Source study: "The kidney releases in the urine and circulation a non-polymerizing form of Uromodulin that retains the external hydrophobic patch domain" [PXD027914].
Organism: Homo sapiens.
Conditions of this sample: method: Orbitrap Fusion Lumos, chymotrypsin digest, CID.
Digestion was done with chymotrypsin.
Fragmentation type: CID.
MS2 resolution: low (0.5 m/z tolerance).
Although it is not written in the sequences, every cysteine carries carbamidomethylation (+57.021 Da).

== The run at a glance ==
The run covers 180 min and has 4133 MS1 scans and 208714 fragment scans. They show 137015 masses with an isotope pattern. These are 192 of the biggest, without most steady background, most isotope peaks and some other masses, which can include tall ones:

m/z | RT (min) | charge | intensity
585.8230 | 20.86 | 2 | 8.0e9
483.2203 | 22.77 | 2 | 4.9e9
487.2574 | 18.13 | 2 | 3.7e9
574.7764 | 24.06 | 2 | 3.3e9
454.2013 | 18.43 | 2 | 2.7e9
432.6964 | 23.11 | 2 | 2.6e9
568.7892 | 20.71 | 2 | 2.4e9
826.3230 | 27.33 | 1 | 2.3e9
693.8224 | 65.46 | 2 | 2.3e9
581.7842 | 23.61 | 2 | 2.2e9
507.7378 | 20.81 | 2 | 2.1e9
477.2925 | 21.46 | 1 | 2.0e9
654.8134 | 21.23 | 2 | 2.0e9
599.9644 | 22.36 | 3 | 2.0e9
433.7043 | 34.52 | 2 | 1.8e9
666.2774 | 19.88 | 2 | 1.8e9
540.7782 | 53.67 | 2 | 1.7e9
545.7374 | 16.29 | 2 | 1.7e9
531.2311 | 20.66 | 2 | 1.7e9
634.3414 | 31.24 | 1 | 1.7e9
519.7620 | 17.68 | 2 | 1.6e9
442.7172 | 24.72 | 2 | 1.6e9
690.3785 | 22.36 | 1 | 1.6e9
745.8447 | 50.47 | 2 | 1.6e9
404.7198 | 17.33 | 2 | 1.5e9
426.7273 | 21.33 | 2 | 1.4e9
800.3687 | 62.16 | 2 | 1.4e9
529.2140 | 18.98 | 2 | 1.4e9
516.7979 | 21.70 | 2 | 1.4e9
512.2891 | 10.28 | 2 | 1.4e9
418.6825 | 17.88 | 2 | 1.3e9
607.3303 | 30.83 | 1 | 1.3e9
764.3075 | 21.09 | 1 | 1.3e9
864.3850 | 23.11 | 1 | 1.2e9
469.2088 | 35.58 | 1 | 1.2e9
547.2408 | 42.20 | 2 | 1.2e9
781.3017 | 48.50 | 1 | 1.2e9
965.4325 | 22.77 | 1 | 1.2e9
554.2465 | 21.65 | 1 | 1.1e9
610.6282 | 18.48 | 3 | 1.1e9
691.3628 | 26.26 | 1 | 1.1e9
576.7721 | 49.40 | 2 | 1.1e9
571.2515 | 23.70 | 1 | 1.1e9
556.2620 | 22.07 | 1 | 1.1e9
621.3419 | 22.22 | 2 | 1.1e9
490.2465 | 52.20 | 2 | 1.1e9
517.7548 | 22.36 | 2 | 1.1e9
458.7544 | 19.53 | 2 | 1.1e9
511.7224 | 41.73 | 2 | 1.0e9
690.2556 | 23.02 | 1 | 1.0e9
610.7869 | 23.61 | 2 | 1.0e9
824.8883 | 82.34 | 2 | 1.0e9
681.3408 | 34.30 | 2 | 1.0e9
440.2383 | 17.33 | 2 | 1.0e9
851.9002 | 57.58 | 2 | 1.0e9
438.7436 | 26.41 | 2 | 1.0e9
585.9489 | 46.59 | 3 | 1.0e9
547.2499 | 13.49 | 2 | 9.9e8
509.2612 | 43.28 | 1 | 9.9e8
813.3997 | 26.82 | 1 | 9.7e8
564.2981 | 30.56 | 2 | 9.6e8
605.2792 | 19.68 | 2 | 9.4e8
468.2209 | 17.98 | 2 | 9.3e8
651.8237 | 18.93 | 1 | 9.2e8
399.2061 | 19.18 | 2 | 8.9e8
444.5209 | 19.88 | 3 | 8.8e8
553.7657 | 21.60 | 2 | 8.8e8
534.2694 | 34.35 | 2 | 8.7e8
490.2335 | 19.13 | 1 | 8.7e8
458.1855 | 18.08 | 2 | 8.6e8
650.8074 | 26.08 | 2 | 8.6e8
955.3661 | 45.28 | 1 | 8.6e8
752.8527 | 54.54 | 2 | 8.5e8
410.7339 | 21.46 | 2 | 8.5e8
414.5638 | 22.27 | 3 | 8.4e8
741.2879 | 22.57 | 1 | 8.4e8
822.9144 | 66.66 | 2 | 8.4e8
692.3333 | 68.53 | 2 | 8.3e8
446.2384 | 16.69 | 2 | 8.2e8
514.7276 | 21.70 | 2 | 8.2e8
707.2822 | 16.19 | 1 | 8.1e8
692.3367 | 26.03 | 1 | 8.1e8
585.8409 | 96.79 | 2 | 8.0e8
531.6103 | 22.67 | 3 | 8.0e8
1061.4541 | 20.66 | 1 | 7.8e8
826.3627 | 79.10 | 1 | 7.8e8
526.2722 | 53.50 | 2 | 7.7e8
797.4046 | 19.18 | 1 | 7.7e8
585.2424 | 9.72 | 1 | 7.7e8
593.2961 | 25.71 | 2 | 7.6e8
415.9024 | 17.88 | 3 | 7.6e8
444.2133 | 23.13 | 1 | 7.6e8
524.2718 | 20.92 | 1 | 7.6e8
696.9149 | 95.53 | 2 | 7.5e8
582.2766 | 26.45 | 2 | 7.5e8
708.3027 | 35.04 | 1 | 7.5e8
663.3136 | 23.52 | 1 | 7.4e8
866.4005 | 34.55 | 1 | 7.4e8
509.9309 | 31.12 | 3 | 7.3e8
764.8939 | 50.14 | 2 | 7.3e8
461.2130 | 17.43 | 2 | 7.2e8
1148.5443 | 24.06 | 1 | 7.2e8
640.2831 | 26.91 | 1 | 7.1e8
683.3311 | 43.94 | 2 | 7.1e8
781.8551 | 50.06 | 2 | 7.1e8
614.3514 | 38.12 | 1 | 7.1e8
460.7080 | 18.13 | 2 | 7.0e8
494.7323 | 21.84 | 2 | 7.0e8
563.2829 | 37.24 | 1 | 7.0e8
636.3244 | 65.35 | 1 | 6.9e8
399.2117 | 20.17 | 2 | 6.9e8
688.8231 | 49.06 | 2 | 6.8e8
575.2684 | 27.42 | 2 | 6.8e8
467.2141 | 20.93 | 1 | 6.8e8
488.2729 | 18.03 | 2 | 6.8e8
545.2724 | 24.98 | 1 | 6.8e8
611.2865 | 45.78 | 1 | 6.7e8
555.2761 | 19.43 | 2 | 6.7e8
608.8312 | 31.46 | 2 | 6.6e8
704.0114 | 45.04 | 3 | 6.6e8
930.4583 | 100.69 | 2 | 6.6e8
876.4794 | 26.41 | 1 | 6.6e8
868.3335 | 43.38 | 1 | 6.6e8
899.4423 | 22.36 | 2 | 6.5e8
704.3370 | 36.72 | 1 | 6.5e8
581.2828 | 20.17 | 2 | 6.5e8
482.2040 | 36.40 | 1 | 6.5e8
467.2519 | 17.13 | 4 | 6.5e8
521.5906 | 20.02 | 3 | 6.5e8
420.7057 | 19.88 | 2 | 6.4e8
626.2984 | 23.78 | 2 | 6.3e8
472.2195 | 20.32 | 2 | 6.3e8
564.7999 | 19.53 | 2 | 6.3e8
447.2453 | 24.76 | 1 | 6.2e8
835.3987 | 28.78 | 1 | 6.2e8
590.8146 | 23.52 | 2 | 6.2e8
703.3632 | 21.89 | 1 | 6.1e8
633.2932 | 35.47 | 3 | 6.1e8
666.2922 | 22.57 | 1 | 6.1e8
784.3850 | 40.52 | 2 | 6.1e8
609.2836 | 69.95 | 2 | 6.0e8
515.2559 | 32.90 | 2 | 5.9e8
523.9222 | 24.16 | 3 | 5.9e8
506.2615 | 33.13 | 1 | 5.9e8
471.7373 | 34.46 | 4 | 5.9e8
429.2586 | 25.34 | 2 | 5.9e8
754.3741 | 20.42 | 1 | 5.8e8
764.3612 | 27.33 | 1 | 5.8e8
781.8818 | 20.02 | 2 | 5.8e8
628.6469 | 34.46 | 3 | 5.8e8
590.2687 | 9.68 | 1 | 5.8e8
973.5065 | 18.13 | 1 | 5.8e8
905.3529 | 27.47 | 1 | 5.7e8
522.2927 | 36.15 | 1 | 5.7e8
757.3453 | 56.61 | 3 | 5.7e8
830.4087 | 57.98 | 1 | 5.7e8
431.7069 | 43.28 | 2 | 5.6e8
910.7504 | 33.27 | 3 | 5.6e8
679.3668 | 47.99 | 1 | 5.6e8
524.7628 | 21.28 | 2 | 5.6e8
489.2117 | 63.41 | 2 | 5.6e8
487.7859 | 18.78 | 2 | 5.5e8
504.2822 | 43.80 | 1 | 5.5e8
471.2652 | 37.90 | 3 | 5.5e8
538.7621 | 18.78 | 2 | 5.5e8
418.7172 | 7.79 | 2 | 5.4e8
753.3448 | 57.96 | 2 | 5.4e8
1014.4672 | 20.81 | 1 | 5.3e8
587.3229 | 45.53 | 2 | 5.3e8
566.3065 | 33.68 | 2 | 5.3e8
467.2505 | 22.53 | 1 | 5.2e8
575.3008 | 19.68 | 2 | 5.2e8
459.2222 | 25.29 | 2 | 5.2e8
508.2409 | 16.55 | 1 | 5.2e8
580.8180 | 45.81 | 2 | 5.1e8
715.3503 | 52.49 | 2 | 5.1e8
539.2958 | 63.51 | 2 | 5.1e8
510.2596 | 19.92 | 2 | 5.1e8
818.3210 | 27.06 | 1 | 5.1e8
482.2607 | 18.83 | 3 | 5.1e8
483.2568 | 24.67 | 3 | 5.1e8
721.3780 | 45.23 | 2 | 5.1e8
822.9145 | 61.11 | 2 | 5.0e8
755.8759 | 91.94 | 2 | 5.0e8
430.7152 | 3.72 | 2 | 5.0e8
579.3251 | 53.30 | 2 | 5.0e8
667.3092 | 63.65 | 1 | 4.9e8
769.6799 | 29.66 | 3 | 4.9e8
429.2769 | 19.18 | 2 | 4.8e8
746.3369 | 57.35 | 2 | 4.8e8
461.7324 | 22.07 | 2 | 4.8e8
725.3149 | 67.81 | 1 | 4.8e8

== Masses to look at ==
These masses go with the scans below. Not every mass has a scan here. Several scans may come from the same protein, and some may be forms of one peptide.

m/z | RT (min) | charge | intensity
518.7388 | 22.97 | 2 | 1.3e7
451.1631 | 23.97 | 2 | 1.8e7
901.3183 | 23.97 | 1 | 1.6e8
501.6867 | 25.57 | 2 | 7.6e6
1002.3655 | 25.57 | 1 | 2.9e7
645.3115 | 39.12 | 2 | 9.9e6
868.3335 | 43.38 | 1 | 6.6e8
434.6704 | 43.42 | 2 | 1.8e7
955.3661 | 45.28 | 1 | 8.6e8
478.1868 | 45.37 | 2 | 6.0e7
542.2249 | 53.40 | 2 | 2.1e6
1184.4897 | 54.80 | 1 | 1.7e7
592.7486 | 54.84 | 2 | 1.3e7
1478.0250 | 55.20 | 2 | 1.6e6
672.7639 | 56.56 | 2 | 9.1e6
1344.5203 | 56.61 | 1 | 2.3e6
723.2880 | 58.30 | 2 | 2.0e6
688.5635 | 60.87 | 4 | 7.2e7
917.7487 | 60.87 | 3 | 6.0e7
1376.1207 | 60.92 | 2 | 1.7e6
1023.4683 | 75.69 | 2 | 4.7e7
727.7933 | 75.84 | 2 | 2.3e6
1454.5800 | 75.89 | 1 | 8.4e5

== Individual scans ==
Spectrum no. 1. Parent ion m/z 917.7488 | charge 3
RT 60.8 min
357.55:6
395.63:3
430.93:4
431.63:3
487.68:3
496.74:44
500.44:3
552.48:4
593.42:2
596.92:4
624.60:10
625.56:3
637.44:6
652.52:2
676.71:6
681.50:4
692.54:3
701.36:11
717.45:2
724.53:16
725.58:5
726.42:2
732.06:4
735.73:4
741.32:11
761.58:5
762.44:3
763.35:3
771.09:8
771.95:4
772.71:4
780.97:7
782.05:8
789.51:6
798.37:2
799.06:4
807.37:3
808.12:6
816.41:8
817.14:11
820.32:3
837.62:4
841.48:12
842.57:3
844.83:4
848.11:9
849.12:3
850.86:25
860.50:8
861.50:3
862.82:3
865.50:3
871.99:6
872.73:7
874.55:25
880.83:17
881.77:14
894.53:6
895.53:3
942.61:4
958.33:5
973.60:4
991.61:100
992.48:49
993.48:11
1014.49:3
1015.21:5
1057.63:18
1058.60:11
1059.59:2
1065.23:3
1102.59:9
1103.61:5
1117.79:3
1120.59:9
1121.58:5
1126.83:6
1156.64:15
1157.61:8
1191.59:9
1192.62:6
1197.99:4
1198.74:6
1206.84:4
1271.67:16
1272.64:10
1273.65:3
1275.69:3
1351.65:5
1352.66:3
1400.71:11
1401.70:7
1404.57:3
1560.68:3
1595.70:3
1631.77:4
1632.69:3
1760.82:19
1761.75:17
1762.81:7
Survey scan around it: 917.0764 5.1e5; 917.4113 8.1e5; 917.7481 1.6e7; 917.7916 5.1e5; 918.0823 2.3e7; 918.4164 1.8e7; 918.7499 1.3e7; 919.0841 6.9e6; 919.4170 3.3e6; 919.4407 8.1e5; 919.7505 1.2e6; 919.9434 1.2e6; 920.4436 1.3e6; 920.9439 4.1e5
Proposed sequence: RLSPGLGCTDVDECAEPGLSHCHAL
Confidence: 99%
Also possible: none
Annotation: {"y9": 991.61, "y9 13C": 992.48, "y9^2": 496.74, "b16": 1760.82, "b10": 1057.63, "b16^2": 880.83, "b16 13C": 1761.75, "y6": 724.53, "b12": 1271.67, "b11": 1156.64, "b8": 841.48, "b13": 1400.71, "b10 13C": 1058.60, "b6": 624.60, "b12 13C": 1272.64, "y10": 1120.59, "y11": 1191.59, "y15^2": 848.11, "y10-H2O": 1102.59, "b15^2": 816.41, "b11 13C": 1157.61, "b13 13C": 1401.70, "b14^2": 780.97, "y5": 637.44, "y8": 894.53, "y11 13C": 1192.62, "y10-H2O 13C": 1103.61, "y10 13C": 1121.58, "y6 13C": 725.58, "y12": 1351.65, "b7": 681.50, "y9-H2O": 973.60, "b15": 1631.77, "b9": 942.61, "b8 13C": 842.57, "b6 13C": 625.56, "b15 13C": 1632.69, "b19^2": 1014.49, "y14": 1595.70, "y12 13C": 1352.66, "y8 13C": 895.53, "b14": 1560.68, "y14^2": 798.37}

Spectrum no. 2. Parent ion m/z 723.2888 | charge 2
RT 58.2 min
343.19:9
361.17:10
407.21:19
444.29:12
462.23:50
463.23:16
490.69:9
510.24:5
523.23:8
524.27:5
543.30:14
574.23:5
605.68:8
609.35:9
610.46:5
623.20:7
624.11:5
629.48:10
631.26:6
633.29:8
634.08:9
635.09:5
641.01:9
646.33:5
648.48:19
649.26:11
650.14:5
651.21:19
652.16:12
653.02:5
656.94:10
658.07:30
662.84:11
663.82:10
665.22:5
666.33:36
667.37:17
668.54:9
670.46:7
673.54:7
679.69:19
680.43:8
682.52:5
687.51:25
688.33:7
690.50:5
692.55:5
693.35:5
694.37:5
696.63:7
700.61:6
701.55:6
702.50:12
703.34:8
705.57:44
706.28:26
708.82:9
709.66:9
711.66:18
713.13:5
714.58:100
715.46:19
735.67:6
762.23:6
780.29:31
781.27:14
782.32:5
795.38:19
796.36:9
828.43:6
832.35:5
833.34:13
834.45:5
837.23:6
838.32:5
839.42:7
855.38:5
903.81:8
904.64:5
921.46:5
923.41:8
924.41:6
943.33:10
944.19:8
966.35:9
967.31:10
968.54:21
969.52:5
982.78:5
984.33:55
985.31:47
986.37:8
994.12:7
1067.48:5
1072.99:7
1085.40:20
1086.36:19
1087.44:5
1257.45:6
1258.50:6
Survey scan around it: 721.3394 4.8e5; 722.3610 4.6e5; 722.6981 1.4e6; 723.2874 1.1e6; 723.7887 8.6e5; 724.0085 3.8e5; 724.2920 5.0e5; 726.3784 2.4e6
Proposed sequence: TCTCQEGFTGDGL
Confidence: 99%
Also possible: none
Annotation: {"precursor-H2O^2": 714.58, "b8": 984.33, "y5": 462.23, "y7": 666.33, "b6": 780.29, "b9": 1085.40, "y8": 795.38, "b5": 651.21, "y7 13C": 667.37, "y5 13C": 463.23, "b6 13C": 781.27, "b8-NH3": 967.31, "y4": 361.17, "y6": 609.35, "y8 13C": 796.36, "b8-H2O": 966.35, "y4-H2O": 343.19, "b4": 523.23, "y9": 923.41, "b5-H2O": 633.29, "a5": 623.20, "b11": 1257.45, "b6-H2O": 762.23, "b11 13C": 1258.50, "b7": 837.23, "b9-H2O": 1067.48}

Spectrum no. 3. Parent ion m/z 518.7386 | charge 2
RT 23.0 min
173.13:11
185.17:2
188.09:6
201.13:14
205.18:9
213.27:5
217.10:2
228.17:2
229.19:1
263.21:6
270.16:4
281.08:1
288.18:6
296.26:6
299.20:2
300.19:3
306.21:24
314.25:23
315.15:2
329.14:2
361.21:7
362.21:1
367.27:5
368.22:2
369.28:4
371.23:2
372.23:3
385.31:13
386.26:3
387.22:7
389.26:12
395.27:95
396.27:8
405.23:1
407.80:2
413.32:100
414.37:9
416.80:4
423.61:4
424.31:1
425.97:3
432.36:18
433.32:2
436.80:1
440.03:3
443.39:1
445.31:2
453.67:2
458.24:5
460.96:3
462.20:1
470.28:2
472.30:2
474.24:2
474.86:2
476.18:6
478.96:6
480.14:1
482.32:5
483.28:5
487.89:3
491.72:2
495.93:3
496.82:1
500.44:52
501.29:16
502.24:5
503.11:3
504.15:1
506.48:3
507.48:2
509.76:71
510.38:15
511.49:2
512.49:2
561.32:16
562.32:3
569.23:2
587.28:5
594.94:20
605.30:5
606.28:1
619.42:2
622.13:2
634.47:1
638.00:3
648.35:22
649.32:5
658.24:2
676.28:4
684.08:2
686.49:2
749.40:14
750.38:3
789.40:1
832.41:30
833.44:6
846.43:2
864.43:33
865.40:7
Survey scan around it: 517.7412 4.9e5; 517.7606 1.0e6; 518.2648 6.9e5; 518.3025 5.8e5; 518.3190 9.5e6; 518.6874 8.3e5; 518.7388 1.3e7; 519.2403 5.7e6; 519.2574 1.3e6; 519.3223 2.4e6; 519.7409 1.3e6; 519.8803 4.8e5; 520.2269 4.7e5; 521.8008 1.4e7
Proposed sequence: ATDTSEARW
Confidence: 99%
Also possible: none
Annotation: {"precursor-H2O^2": 509.76, "y7": 864.43, "b8": 832.41, "y5": 648.35, "y3": 432.36, "y4": 561.32, "y6": 749.40, "b4": 389.26, "b2": 173.13, "y1": 205.18, "y2": 361.21, "y7 13C": 865.40, "b5": 476.18, "b8 13C": 833.44, "b3": 288.18, "b6": 605.30, "b5-H2O": 458.24, "b6-H2O": 587.28, "y5 13C": 649.32, "b3-H2O": 270.16, "b7": 676.28, "y6 13C": 750.38, "y4 13C": 562.32, "b4-H2O": 371.23, "y7-H2O": 846.43, "b7-H2O": 658.24, "y3 13C": 433.32, "b6 13C": 606.28, "y2 13C": 362.21}

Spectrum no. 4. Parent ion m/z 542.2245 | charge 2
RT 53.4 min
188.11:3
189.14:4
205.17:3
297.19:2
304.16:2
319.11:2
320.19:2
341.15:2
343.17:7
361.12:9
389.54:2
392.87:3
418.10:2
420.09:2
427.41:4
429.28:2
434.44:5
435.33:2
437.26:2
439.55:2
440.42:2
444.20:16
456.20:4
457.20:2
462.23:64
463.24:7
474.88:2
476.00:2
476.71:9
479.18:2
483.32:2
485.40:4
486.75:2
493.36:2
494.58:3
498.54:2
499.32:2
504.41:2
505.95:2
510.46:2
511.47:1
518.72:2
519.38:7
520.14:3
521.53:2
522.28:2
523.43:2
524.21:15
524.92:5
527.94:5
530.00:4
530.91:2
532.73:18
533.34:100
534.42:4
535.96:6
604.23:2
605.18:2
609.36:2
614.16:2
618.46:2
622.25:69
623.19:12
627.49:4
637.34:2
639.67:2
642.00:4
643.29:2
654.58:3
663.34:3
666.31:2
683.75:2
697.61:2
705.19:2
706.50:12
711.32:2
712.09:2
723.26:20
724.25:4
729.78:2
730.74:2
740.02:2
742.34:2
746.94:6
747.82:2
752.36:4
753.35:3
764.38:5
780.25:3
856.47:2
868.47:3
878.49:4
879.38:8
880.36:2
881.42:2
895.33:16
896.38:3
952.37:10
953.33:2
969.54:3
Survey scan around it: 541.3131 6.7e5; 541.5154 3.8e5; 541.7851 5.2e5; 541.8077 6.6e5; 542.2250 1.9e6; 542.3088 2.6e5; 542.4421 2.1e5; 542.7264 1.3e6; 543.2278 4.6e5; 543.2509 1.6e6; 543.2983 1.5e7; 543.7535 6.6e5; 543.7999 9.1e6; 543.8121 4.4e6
Compared with scan 2, this peptide measures about 362.13 Da lighter. The peaks in common include that scan's y4, y5, y6 and y7. Shifted by that mass: scan 2's b6 to 418.10 (b3 here), b8 to 622.25 (b5 here), b9 to 723.26 (b6 here), b11 to 895.33 (b8 here).
Proposed sequence: CQEGFTGDGL
Confidence: 99%
Also possible: none
Annotation: {"precursor-H2O^2": 533.34, "b5": 622.25, "y5": 462.23, "b6": 723.26, "b8": 895.33, "y5-H2O": 444.20, "b5 13C": 623.19, "b9": 952.37, "y4": 361.12, "y5 13C": 463.24, "y4-H2O": 343.17, "b6 13C": 724.25, "y2": 189.14, "b8 13C": 896.38, "b7": 780.25, "y6": 609.36, "y7": 666.31, "b9 13C": 953.33, "b5-NH3": 605.18, "b3": 418.10, "b5-H2O": 604.23}

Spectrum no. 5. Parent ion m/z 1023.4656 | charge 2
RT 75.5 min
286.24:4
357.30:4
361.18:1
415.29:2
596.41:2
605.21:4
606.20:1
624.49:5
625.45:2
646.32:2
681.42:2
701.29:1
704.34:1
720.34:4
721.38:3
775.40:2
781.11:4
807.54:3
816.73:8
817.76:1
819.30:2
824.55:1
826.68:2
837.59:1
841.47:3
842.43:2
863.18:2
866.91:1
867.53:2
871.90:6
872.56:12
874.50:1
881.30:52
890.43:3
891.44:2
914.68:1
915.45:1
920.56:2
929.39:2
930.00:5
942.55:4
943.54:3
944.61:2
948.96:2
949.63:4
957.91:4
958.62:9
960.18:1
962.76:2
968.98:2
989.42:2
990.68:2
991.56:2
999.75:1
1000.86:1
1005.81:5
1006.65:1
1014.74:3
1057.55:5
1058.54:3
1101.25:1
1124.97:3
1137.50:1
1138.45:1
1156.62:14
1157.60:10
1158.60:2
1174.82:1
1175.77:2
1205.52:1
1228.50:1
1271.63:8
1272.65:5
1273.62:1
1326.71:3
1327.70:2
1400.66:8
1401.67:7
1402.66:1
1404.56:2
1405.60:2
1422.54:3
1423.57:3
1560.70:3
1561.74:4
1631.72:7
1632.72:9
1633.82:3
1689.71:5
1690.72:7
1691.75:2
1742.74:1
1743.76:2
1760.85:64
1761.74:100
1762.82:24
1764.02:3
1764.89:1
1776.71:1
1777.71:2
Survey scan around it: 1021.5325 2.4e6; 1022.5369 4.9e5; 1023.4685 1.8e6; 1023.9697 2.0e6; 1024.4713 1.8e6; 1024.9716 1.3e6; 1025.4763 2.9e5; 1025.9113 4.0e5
Compared with scan 1, this peptide measures about 705.31 Da lighter. The peaks in common include scan 1's b10, b11, b12, b13, b14, b15, b16 and b16^2. Shifted by that mass: scan 1's y9 to 286.24 (y3 here), y10 to 415.29 (y4 here), y12 to 646.32 (y6 here), y14 to 890.43 (y8 here).
Proposed sequence: RLSPGLGCTDVDECAEPGL
Confidence: 99%
Also possible: none
Annotation: {"b16": 1760.85, "b16^2": 881.30, "b11": 1156.62, "b11 13C": 1157.60, "b12": 1271.63, "b13": 1400.66, "b13 13C": 1401.67, "b15": 1631.72, "b6": 624.49, "b12 13C": 1272.65, "b10": 1057.55, "y16": 1689.71, "y3": 286.24, "b3": 357.30, "b9": 942.55, "b14 13C": 1561.74, "b10 13C": 1058.54, "b14": 1560.70, "b8": 841.47, "y13": 1422.54, "y8": 890.43, "b16-NH3": 1743.76, "y6": 646.32, "y9": 989.42, "y7": 775.40, "y4": 415.29, "b8 13C": 842.43, "y8 13C": 891.44, "b6 13C": 625.45}

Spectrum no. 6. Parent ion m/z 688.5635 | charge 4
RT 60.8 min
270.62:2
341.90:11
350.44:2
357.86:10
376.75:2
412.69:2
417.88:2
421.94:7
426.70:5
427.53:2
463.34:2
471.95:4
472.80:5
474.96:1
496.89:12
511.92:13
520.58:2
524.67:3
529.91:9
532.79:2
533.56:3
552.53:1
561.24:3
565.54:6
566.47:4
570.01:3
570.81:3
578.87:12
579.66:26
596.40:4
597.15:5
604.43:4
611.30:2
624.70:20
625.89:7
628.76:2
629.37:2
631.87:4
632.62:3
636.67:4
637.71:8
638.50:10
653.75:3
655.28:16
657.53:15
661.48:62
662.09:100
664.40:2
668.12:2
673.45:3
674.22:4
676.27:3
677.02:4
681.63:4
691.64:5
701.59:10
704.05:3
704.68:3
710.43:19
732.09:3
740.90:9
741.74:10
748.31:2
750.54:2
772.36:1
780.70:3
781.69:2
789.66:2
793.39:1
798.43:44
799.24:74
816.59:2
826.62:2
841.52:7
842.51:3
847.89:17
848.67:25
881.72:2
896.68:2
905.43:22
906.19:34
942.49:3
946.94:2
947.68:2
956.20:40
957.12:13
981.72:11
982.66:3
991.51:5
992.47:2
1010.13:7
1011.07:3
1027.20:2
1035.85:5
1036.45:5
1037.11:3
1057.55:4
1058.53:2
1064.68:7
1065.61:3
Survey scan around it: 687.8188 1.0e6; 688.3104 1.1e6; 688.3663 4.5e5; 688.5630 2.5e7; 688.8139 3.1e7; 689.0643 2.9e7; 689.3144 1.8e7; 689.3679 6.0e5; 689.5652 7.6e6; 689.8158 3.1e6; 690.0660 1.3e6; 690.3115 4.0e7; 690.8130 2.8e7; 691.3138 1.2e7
Same neutral mass as scan 1, in a different charge state and at about the same time. The peaks in common include that scan's b8, b9, b10, y9, y14^2 and y15^2.
Proposed sequence: RLSPGLGCTDVDECAEPGLSHCHAL
Confidence: 99%
Also possible: none
Annotation: {"y22^3": 799.24, "y14^2": 798.43, "y17^2": 956.20, "y16^2": 905.43, "y15^2": 847.89, "b11^2": 578.87, "y13^2": 740.90, "y17^3": 637.71, "b8": 841.52, "y9": 991.51, "b10": 1057.55, "y12^2": 676.27, "b8 13C": 842.51, "b9": 942.49, "y9 13C": 992.47, "b10 13C": 1058.53}

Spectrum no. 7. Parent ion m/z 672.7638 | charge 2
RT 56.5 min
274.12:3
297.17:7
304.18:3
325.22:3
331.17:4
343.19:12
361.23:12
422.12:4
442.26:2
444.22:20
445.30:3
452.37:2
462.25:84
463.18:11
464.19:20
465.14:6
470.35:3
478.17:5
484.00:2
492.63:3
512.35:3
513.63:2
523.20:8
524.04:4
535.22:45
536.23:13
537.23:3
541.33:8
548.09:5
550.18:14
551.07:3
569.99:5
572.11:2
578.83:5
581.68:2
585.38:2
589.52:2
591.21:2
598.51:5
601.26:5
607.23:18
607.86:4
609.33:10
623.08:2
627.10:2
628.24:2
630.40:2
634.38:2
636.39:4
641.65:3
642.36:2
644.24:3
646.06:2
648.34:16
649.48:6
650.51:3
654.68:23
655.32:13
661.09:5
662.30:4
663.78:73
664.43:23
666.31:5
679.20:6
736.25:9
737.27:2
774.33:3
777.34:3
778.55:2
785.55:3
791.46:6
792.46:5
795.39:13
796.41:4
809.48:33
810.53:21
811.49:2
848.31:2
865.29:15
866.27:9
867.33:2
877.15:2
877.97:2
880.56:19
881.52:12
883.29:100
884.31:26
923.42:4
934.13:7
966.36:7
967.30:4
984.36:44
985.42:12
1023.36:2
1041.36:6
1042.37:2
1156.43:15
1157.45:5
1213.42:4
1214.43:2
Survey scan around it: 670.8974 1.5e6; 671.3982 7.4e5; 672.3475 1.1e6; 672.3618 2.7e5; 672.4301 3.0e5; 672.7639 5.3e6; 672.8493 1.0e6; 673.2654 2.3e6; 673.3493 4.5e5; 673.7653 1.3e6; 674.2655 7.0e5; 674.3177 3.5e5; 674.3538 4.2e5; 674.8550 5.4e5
Against scan 2, the neutral mass is about 101.05 Da lighter. Shared peaks include that scan's y4, y5, y6, y7, y8 and y9. Moved by the same mass: that scan's b4 to 422.12 (b3 here), b5 to 550.18 (b4 here), b6 to 679.20 (b5 here), b7 to 736.25 (b6 here), b8 to 883.29 (b7 here).
Proposed sequence: CTCQEGFTGDGL
Confidence: 99%
Also possible: none
Annotation: {"b7": 883.29, "y5": 462.25, "precursor-H2O^2": 663.78, "b8": 984.36, "b7 13C": 884.31, "y5-H2O": 444.22, "y7-H2O": 648.34, "b10": 1156.43, "b7-H2O": 865.29, "b4": 550.18, "y8": 795.39, "b8 13C": 985.42, "y4": 361.23, "y4-H2O": 343.19, "y5 13C": 463.18, "y6": 609.33, "b6": 736.25, "b8-H2O": 966.36, "y7-H2O 13C": 649.48, "b5": 679.20, "b9": 1041.36, "b10 13C": 1157.45, "y7": 666.31, "b3": 422.12, "y8 13C": 796.41, "y9": 923.42, "b11": 1213.42, "y8-H2O": 777.34, "b4 13C": 551.07, "y5-H2O 13C": 445.30, "y3": 304.18, "b6 13C": 737.27, "b11 13C": 1214.43, "b9 13C": 1042.37, "b9-H2O": 1023.36}

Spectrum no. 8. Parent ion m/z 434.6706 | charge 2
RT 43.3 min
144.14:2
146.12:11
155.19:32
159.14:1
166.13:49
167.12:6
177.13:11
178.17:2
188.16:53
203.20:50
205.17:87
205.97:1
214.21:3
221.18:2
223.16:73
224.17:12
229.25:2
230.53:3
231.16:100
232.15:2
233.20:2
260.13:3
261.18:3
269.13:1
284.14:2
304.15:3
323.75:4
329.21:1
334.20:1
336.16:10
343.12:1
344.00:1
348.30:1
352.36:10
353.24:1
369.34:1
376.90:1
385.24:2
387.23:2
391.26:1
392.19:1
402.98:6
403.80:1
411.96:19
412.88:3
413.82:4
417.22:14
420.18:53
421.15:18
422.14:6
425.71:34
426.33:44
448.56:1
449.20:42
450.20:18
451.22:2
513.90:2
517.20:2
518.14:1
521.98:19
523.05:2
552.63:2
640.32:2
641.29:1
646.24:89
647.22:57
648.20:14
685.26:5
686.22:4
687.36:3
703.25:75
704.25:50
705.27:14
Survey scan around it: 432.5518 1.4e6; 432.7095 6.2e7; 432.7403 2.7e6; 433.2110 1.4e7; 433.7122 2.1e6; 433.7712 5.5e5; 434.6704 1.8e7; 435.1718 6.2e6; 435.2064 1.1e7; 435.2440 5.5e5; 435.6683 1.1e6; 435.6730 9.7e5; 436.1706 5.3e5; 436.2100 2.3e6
Proposed sequence: CVCPEGF
Confidence: 99%
Also possible: none
Annotation: {"b5": 646.24, "y2-H2O": 205.17, "b6": 703.25, "y2": 223.16, "b3": 420.18, "y1": 166.13, "y4": 449.20, "precursor-H2O^2": 425.71, "b3 13C": 421.15, "y3": 352.36, "b6-H2O": 685.26, "b2": 260.13, "y3 13C": 353.24}

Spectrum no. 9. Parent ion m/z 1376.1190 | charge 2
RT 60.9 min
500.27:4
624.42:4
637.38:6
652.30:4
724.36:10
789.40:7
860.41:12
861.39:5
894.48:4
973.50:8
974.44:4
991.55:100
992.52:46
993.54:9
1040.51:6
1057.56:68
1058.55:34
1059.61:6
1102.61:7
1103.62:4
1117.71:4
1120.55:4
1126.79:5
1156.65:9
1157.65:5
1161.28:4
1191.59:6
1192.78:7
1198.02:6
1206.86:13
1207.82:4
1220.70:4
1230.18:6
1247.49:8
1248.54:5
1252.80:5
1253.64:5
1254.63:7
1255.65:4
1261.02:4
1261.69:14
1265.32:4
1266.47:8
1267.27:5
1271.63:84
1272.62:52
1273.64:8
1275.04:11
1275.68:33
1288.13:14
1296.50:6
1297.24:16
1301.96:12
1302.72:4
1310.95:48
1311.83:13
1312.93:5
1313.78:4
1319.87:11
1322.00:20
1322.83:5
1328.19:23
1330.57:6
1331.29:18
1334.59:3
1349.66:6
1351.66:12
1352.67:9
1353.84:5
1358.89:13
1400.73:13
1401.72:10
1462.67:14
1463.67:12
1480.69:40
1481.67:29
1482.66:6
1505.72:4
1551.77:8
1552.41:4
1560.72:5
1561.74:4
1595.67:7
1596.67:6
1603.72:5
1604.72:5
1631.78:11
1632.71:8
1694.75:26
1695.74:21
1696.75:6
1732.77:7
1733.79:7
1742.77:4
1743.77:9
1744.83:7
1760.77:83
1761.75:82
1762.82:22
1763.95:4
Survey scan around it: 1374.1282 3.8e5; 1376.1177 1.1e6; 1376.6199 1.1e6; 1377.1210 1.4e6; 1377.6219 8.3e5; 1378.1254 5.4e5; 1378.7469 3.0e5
Same neutral mass as scan 1, in a different charge state and at about the same time. The peaks in common include scan 1's y5, y6, y8, y9, y10, y11, y12 and y14.
Proposed sequence: RLSPGLGCTDVDECAEPGLSHCHAL
Confidence: 99%
Also possible: none
Annotation: {"y9": 991.55, "b12": 1271.63, "b16": 1760.77, "b16 13C": 1761.75, "b10": 1057.56, "b12 13C": 1272.62, "b24^2": 1310.95, "y9 13C": 992.52, "y13": 1480.69, "b10 13C": 1058.55, "y13 13C": 1481.67, "y15": 1694.75, "y15 13C": 1695.74, "y13-H2O": 1462.67, "b13": 1400.73, "b22^2": 1206.86, "y12": 1351.66, "y13-H2O 13C": 1463.67, "b15": 1631.78, "b13 13C": 1401.72, "y6": 724.36, "y12 13C": 1352.67, "b11": 1156.65, "b16-NH3": 1743.77, "b15 13C": 1632.71, "y9-H2O": 973.50, "a16": 1732.77, "b12-NH3": 1254.63, "b16-NH3 13C": 1744.83, "y10-H2O": 1102.61, "y14": 1595.67, "b10-NH3": 1040.51, "y14 13C": 1596.67, "y11": 1191.59, "y5": 637.38, "b11 13C": 1157.65, "b14": 1560.72, "a15": 1603.72, "y10-H2O 13C": 1103.62, "b12-NH3 13C": 1255.65, "y8": 894.48, "y10": 1120.55, "y4": 500.27, "b16-H2O": 1742.77, "b14 13C": 1561.74, "b6": 624.42}

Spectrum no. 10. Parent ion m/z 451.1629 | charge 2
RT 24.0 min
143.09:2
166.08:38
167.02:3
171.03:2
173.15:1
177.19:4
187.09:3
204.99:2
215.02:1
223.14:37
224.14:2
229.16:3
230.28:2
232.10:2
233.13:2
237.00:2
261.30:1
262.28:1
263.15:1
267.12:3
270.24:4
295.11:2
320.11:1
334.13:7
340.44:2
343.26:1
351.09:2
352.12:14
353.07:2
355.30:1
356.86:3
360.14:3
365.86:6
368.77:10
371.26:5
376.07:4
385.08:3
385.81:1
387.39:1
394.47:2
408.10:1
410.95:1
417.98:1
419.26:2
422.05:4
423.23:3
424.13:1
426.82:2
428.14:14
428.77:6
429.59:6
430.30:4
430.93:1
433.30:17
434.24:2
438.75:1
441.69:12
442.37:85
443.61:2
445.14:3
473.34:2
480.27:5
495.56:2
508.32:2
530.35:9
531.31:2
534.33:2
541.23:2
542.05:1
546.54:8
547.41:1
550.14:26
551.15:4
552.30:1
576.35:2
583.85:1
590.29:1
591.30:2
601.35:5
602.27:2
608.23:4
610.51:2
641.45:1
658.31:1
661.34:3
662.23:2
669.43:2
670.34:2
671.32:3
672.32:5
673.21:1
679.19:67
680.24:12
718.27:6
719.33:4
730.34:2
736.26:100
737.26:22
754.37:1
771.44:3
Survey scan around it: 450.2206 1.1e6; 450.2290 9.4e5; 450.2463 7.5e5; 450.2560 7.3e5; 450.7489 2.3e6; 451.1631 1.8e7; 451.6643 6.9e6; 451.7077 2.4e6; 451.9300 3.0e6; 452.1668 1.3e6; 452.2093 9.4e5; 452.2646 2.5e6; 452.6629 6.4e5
Compared with scan 7, the neutral mass is about 443.20 Da lighter. Shared peaks include that scan's b3, b4, b5 and b6. Moved by the same mass: scan 7's y6 to 166.08 (y1 here), y7 to 223.14 (y2 here), y8 to 352.12 (y3 here), y9 to 480.27 (y4 here).
Proposed sequence: CTCQEGF
Confidence: 99%
Also possible: none
Annotation: {"b6": 736.26, "precursor-H2O^2": 442.37, "b5": 679.19, "y1": 166.08, "y2": 223.14, "b4": 550.14, "b6 13C": 737.26, "y3": 352.12, "b5 13C": 680.24, "y3-H2O": 334.13, "b6-H2O": 718.27, "y4": 480.27, "b4 13C": 551.15, "b3": 422.05, "y3 13C": 353.07}

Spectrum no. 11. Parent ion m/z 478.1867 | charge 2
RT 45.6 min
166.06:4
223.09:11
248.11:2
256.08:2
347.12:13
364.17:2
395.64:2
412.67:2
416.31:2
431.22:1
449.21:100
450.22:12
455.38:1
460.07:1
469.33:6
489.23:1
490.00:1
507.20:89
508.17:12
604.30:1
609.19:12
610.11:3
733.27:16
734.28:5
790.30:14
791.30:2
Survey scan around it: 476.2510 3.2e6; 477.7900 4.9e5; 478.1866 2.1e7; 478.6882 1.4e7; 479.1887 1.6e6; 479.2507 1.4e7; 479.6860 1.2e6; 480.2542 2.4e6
Against scan 8, this peptide measures about 87.03 Da heavier. Recurring here: scan 8's y1, y2 and y4. Moved by the same mass: scan 8's b2 to 347.12 (b3 here), b3 to 507.20 (b4 here), b5 to 733.27 (b6 here), b6 to 790.30 (b7 here).
Proposed sequence: SCVCPEGF
Confidence: 99%
Also possible: none
Annotation: {"y4": 449.21, "b4": 507.20, "b6": 733.27, "b7": 790.30, "b3": 347.12, "b4 13C": 508.17, "y5": 609.19, "y4 13C": 450.22, "y2": 223.09, "precursor-H2O^2": 469.33, "b6 13C": 734.28, "y1": 166.06, "y5 13C": 610.11, "b2": 248.11, "b7 13C": 791.30, "y4-H2O": 431.22, "b5": 604.30}

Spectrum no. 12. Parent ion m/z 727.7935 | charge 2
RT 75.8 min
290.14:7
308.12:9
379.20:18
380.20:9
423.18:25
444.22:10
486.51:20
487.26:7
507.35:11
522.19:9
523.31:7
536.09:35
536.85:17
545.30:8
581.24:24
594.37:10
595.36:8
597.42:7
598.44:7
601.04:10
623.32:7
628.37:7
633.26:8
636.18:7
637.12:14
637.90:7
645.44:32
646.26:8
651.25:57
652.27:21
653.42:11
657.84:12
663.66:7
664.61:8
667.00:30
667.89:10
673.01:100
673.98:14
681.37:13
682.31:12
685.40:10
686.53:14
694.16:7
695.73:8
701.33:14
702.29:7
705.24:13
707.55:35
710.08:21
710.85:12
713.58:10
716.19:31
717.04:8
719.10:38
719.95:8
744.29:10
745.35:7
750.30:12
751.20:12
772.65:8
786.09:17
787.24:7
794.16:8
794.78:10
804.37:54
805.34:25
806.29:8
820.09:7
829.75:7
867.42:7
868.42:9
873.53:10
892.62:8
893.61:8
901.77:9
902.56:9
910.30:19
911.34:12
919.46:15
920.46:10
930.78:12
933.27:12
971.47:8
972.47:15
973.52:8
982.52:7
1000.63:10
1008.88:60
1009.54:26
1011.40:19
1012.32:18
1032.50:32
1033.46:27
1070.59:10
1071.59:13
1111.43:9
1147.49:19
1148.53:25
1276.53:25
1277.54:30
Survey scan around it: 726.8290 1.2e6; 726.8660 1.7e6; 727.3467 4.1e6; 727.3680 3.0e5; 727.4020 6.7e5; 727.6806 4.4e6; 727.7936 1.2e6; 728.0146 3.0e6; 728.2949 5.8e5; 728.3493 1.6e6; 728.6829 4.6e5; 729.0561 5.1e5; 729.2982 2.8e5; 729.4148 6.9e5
Proposed sequence: TGDGLTCVDLDEC
Confidence: 99%
Also possible: none
Annotation: {"y5": 651.25, "b8": 804.37, "precursor-H2O^2": 719.10, "y4": 536.09, "b10": 1032.50, "b10 13C": 1033.46, "y3": 423.18, "b8 13C": 805.34, "b12": 1276.53, "y5 13C": 652.27, "b11": 1147.49, "y8": 1011.40, "y7": 910.30, "b9": 919.46, "b7": 705.24, "y7 13C": 911.34, "y6": 750.30, "b9 13C": 920.46, "b5": 444.22, "y2": 308.12, "y5-H2O": 633.26, "b6": 545.30, "y2-H2O": 290.14}

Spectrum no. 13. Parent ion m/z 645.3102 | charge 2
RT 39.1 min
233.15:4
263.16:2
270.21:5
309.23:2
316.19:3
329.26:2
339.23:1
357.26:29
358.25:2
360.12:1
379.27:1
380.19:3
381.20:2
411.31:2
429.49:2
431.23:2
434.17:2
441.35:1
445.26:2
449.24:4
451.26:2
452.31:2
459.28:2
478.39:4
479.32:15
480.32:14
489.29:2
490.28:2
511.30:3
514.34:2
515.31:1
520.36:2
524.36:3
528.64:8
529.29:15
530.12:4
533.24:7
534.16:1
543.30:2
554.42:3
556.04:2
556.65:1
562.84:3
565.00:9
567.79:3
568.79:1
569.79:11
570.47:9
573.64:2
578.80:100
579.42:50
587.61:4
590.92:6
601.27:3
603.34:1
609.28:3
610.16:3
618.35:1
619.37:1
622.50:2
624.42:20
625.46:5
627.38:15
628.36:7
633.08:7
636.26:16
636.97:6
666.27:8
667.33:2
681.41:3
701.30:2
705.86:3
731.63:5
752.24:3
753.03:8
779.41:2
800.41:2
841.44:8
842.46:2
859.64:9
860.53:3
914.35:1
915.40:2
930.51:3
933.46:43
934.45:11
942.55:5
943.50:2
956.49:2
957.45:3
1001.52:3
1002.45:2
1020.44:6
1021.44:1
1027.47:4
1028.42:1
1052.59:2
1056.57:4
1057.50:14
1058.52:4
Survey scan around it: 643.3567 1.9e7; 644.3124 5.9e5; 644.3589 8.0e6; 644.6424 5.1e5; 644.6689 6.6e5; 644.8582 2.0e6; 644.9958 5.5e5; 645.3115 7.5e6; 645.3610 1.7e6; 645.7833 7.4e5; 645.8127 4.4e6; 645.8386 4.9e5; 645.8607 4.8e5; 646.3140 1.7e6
Against scan 5, the neutral mass is about 756.31 Da lighter. The peaks in common include that scan's b3, b6, b8, b9 and b10. Moved by the same mass: that scan's y9 to 233.15 (y2 here), y13 to 666.27 (y6 here), y16 to 933.46 (y9 here).
Proposed sequence: RLSPGLGCTDVD
Confidence: 99%
Also possible: none
Annotation: {"b11^2": 578.80, "y9": 933.46, "b3": 357.26, "b6": 624.42, "precursor-H2O^2": 636.26, "b10^2": 529.29, "b10": 1057.50, "y9 13C": 934.45, "b8": 841.44, "y6": 666.27, "y10": 1020.44, "b6 13C": 625.46, "b2": 270.21, "b9": 942.55, "b10 13C": 1058.52, "y4": 449.24, "y2": 233.15, "b7": 681.41, "b5": 511.30, "y5": 609.28, "b3 13C": 358.25, "a3": 329.26, "y9-H2O": 915.40, "b8 13C": 842.46, "y6 13C": 667.33, "b9 13C": 943.50, "y10 13C": 1021.44}

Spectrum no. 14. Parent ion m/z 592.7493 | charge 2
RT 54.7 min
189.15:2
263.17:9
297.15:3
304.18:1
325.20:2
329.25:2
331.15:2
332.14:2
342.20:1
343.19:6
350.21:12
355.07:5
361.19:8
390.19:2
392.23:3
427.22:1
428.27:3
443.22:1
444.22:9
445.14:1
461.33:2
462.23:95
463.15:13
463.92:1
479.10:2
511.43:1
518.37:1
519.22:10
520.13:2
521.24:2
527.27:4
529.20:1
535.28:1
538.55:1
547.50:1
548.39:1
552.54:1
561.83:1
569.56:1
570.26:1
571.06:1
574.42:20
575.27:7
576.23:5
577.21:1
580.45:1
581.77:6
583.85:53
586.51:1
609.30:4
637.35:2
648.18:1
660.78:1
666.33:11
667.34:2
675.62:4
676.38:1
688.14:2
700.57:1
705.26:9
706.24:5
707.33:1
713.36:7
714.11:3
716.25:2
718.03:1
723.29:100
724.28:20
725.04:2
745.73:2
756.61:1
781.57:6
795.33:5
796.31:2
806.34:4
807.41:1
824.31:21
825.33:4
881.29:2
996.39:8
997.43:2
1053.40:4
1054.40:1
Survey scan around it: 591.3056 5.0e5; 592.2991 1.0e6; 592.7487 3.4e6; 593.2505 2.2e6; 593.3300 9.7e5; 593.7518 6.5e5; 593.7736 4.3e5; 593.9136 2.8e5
Compared with scan 4, the neutral mass is about 101.05 Da heavier. The peaks in common include that scan's y2, y4, y5, y6 and y7. Shifted by that mass: that scan's b3 to 519.22 (b4 here), b5 to 723.29 (b6 here), b6 to 824.31 (b7 here), b7 to 881.29 (b8 here), b8 to 996.39 (b9 here).
Proposed sequence: TCQEGFTGDGL
Confidence: 99%
Also possible: none
Annotation: {"b6": 723.29, "y5": 462.23, "precursor-H2O^2": 583.85, "b7": 824.31, "b6 13C": 724.28, "y5 13C": 463.15, "y7": 666.33, "b4": 519.22, "y5-H2O": 444.22, "b6-H2O": 705.26, "y4": 361.19, "b9": 996.39, "y4-H2O": 343.19, "y8": 795.33, "b5": 576.23, "b10": 1053.40, "b7 13C": 825.33, "y6": 609.30, "b7-H2O": 806.34, "b8": 881.29, "y2": 189.15, "b3": 390.19, "b4 13C": 520.13, "y7 13C": 667.34, "b9 13C": 997.43, "y8 13C": 796.31, "b5 13C": 577.21, "b7-H2O 13C": 807.41, "y5-H2O 13C": 445.14, "b10 13C": 1054.40}

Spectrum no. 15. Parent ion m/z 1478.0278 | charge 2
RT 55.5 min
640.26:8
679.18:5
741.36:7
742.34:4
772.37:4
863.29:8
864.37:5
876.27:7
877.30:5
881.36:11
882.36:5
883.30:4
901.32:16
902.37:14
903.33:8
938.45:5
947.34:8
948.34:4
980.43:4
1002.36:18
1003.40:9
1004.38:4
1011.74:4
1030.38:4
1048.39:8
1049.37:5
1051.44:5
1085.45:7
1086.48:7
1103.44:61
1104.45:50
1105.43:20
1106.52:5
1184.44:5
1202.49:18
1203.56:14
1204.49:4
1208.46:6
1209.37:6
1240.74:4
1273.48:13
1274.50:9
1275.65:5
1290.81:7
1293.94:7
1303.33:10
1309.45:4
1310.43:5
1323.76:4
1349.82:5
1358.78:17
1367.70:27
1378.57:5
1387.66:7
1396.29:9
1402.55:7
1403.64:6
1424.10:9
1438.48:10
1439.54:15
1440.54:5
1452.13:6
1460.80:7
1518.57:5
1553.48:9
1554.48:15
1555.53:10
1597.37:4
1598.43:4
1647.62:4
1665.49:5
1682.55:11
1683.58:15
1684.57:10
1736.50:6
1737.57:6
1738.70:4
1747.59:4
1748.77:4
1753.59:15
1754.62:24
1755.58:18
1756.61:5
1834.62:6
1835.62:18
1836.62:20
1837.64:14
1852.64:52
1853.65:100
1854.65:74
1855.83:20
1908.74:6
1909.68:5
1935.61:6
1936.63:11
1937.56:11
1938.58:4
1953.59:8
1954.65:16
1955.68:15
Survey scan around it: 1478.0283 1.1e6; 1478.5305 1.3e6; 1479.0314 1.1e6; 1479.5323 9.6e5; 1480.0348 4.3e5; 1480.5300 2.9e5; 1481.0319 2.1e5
Proposed sequence: CSECHSN(+0.98)ATCTEDEAVTTCTCQEGF
Confidence: 90%
Also possible: none
Annotation: {"y9": 1103.44, "b16": 1852.64, "y9 13C": 1104.45, "b16-NH3 13C": 1836.62, "y8": 1002.36, "y10": 1202.49, "b16-NH3": 1835.62, "y7": 901.32, "b15": 1753.59, "y10 13C": 1203.56, "y11": 1273.48, "b14": 1682.55, "b17-NH3": 1936.63, "b17-NH3 13C": 1937.56, "b12": 1438.48, "y11 13C": 1274.50, "y8 13C": 1003.40, "b13": 1553.48, "b17": 1953.59, "b8": 947.34, "b9": 1048.39, "y5": 640.26, "y6": 741.36, "y9-H2O": 1085.45, "b7": 876.27, "y12": 1402.55, "b15-NH3 13C": 1737.57, "b15-NH3": 1736.50, "b10": 1208.46, "b16-H2O": 1834.62, "b17-H2O": 1935.61, "y12 13C": 1403.64, "y10-H2O": 1184.44, "b9 13C": 1049.37, "b14-NH3": 1665.49, "b11 13C": 1310.43, "b9-H2O": 1030.38, "y15 13C": 1748.77, "b11": 1309.45, "y15": 1747.59, "y6 13C": 742.34, "b8 13C": 948.34}

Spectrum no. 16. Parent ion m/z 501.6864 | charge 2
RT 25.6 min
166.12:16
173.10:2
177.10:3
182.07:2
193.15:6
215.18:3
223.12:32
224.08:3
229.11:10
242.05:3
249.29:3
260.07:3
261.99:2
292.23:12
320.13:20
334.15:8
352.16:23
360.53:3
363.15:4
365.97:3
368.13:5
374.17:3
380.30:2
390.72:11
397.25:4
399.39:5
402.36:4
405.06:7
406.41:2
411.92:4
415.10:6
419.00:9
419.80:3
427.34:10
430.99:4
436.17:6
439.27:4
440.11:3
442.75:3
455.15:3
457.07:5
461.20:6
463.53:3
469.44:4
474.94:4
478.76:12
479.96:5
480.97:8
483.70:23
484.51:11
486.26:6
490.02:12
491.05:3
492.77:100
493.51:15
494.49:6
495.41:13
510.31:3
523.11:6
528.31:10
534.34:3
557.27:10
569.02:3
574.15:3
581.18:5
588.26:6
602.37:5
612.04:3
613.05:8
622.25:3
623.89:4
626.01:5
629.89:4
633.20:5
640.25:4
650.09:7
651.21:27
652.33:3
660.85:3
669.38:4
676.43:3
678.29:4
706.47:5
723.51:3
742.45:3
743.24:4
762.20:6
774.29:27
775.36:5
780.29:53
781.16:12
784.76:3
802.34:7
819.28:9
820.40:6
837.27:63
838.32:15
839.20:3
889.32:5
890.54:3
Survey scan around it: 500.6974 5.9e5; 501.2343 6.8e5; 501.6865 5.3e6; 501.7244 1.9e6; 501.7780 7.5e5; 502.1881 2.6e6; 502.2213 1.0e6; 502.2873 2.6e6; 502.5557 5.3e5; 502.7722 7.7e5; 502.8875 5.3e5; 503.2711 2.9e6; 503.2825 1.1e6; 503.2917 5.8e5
Compared with scan 10, this peptide measures about 101.05 Da heavier. Recurring here: that scan's y1, y2 and y3. Shifted by that mass: that scan's b3 to 523.11 (b4 here), b4 to 651.21 (b5 here), b5 to 780.29 (b6 here), b6 to 837.27 (b7 here).
Proposed sequence: TCTCQEGF
Confidence: 99%
Also possible: none
Annotation: {"precursor-H2O^2": 492.77, "b7": 837.27, "b6": 780.29, "y2": 223.12, "b5": 651.21, "y3": 352.16, "y1": 166.12, "b7 13C": 838.32, "b6 13C": 781.16, "b7-H2O": 819.28, "y3-H2O": 334.15, "b7-H2O 13C": 820.40, "b4": 523.11, "b5-H2O": 633.20, "b3": 363.15, "y5": 640.25, "y5-H2O": 622.25, "b5 13C": 652.33}

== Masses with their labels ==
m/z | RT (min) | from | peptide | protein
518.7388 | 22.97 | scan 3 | ATDTSEARW | UMOD
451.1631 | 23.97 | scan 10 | CTCQEGF | UMOD
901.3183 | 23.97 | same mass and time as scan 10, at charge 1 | CTCQEGF | UMOD
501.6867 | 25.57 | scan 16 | TCTCQEGF | UMOD
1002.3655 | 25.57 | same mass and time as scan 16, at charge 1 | TCTCQEGF | UMOD
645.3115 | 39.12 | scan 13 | RLSPGLGCTDVD | UMOD
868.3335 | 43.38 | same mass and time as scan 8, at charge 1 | CVCPEGF | UMOD
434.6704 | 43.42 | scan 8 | CVCPEGF | UMOD
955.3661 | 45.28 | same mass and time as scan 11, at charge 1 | SCVCPEGF | UMOD
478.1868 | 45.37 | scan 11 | SCVCPEGF | UMOD
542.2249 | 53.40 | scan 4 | CQEGFTGDGL | UMOD
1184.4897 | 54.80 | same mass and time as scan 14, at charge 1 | TCQEGFTGDGL | UMOD
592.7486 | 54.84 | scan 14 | TCQEGFTGDGL | UMOD
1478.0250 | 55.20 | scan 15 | CSECHSN(+0.98)ATCTEDEAVTTCTCQEGF | UMOD
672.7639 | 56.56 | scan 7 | CTCQEGFTGDGL | UMOD
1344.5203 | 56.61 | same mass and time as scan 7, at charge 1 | CTCQEGFTGDGL | UMOD
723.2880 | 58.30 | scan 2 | TCTCQEGFTGDGL | UMOD
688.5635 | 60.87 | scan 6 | RLSPGLGCTDVDECAEPGLSHCHAL | UMOD
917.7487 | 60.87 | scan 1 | RLSPGLGCTDVDECAEPGLSHCHAL | UMOD
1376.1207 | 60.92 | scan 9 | RLSPGLGCTDVDECAEPGLSHCHAL | UMOD
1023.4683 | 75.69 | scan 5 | RLSPGLGCTDVDECAEPGL | UMOD
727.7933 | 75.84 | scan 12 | TGDGLTCVDLDEC | UMOD
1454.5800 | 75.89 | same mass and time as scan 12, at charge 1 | TGDGLTCVDLDEC | UMOD

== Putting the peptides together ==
- Scans 1, 2, 3, 4, 5, 6, 7, 8, 9, 10, 11, 12, 13, 14, 15 and 16: 14 peptides of Uromodulin (UMOD, P07911). These scans cover residues 23-69 and 91-123 of its 640 residues.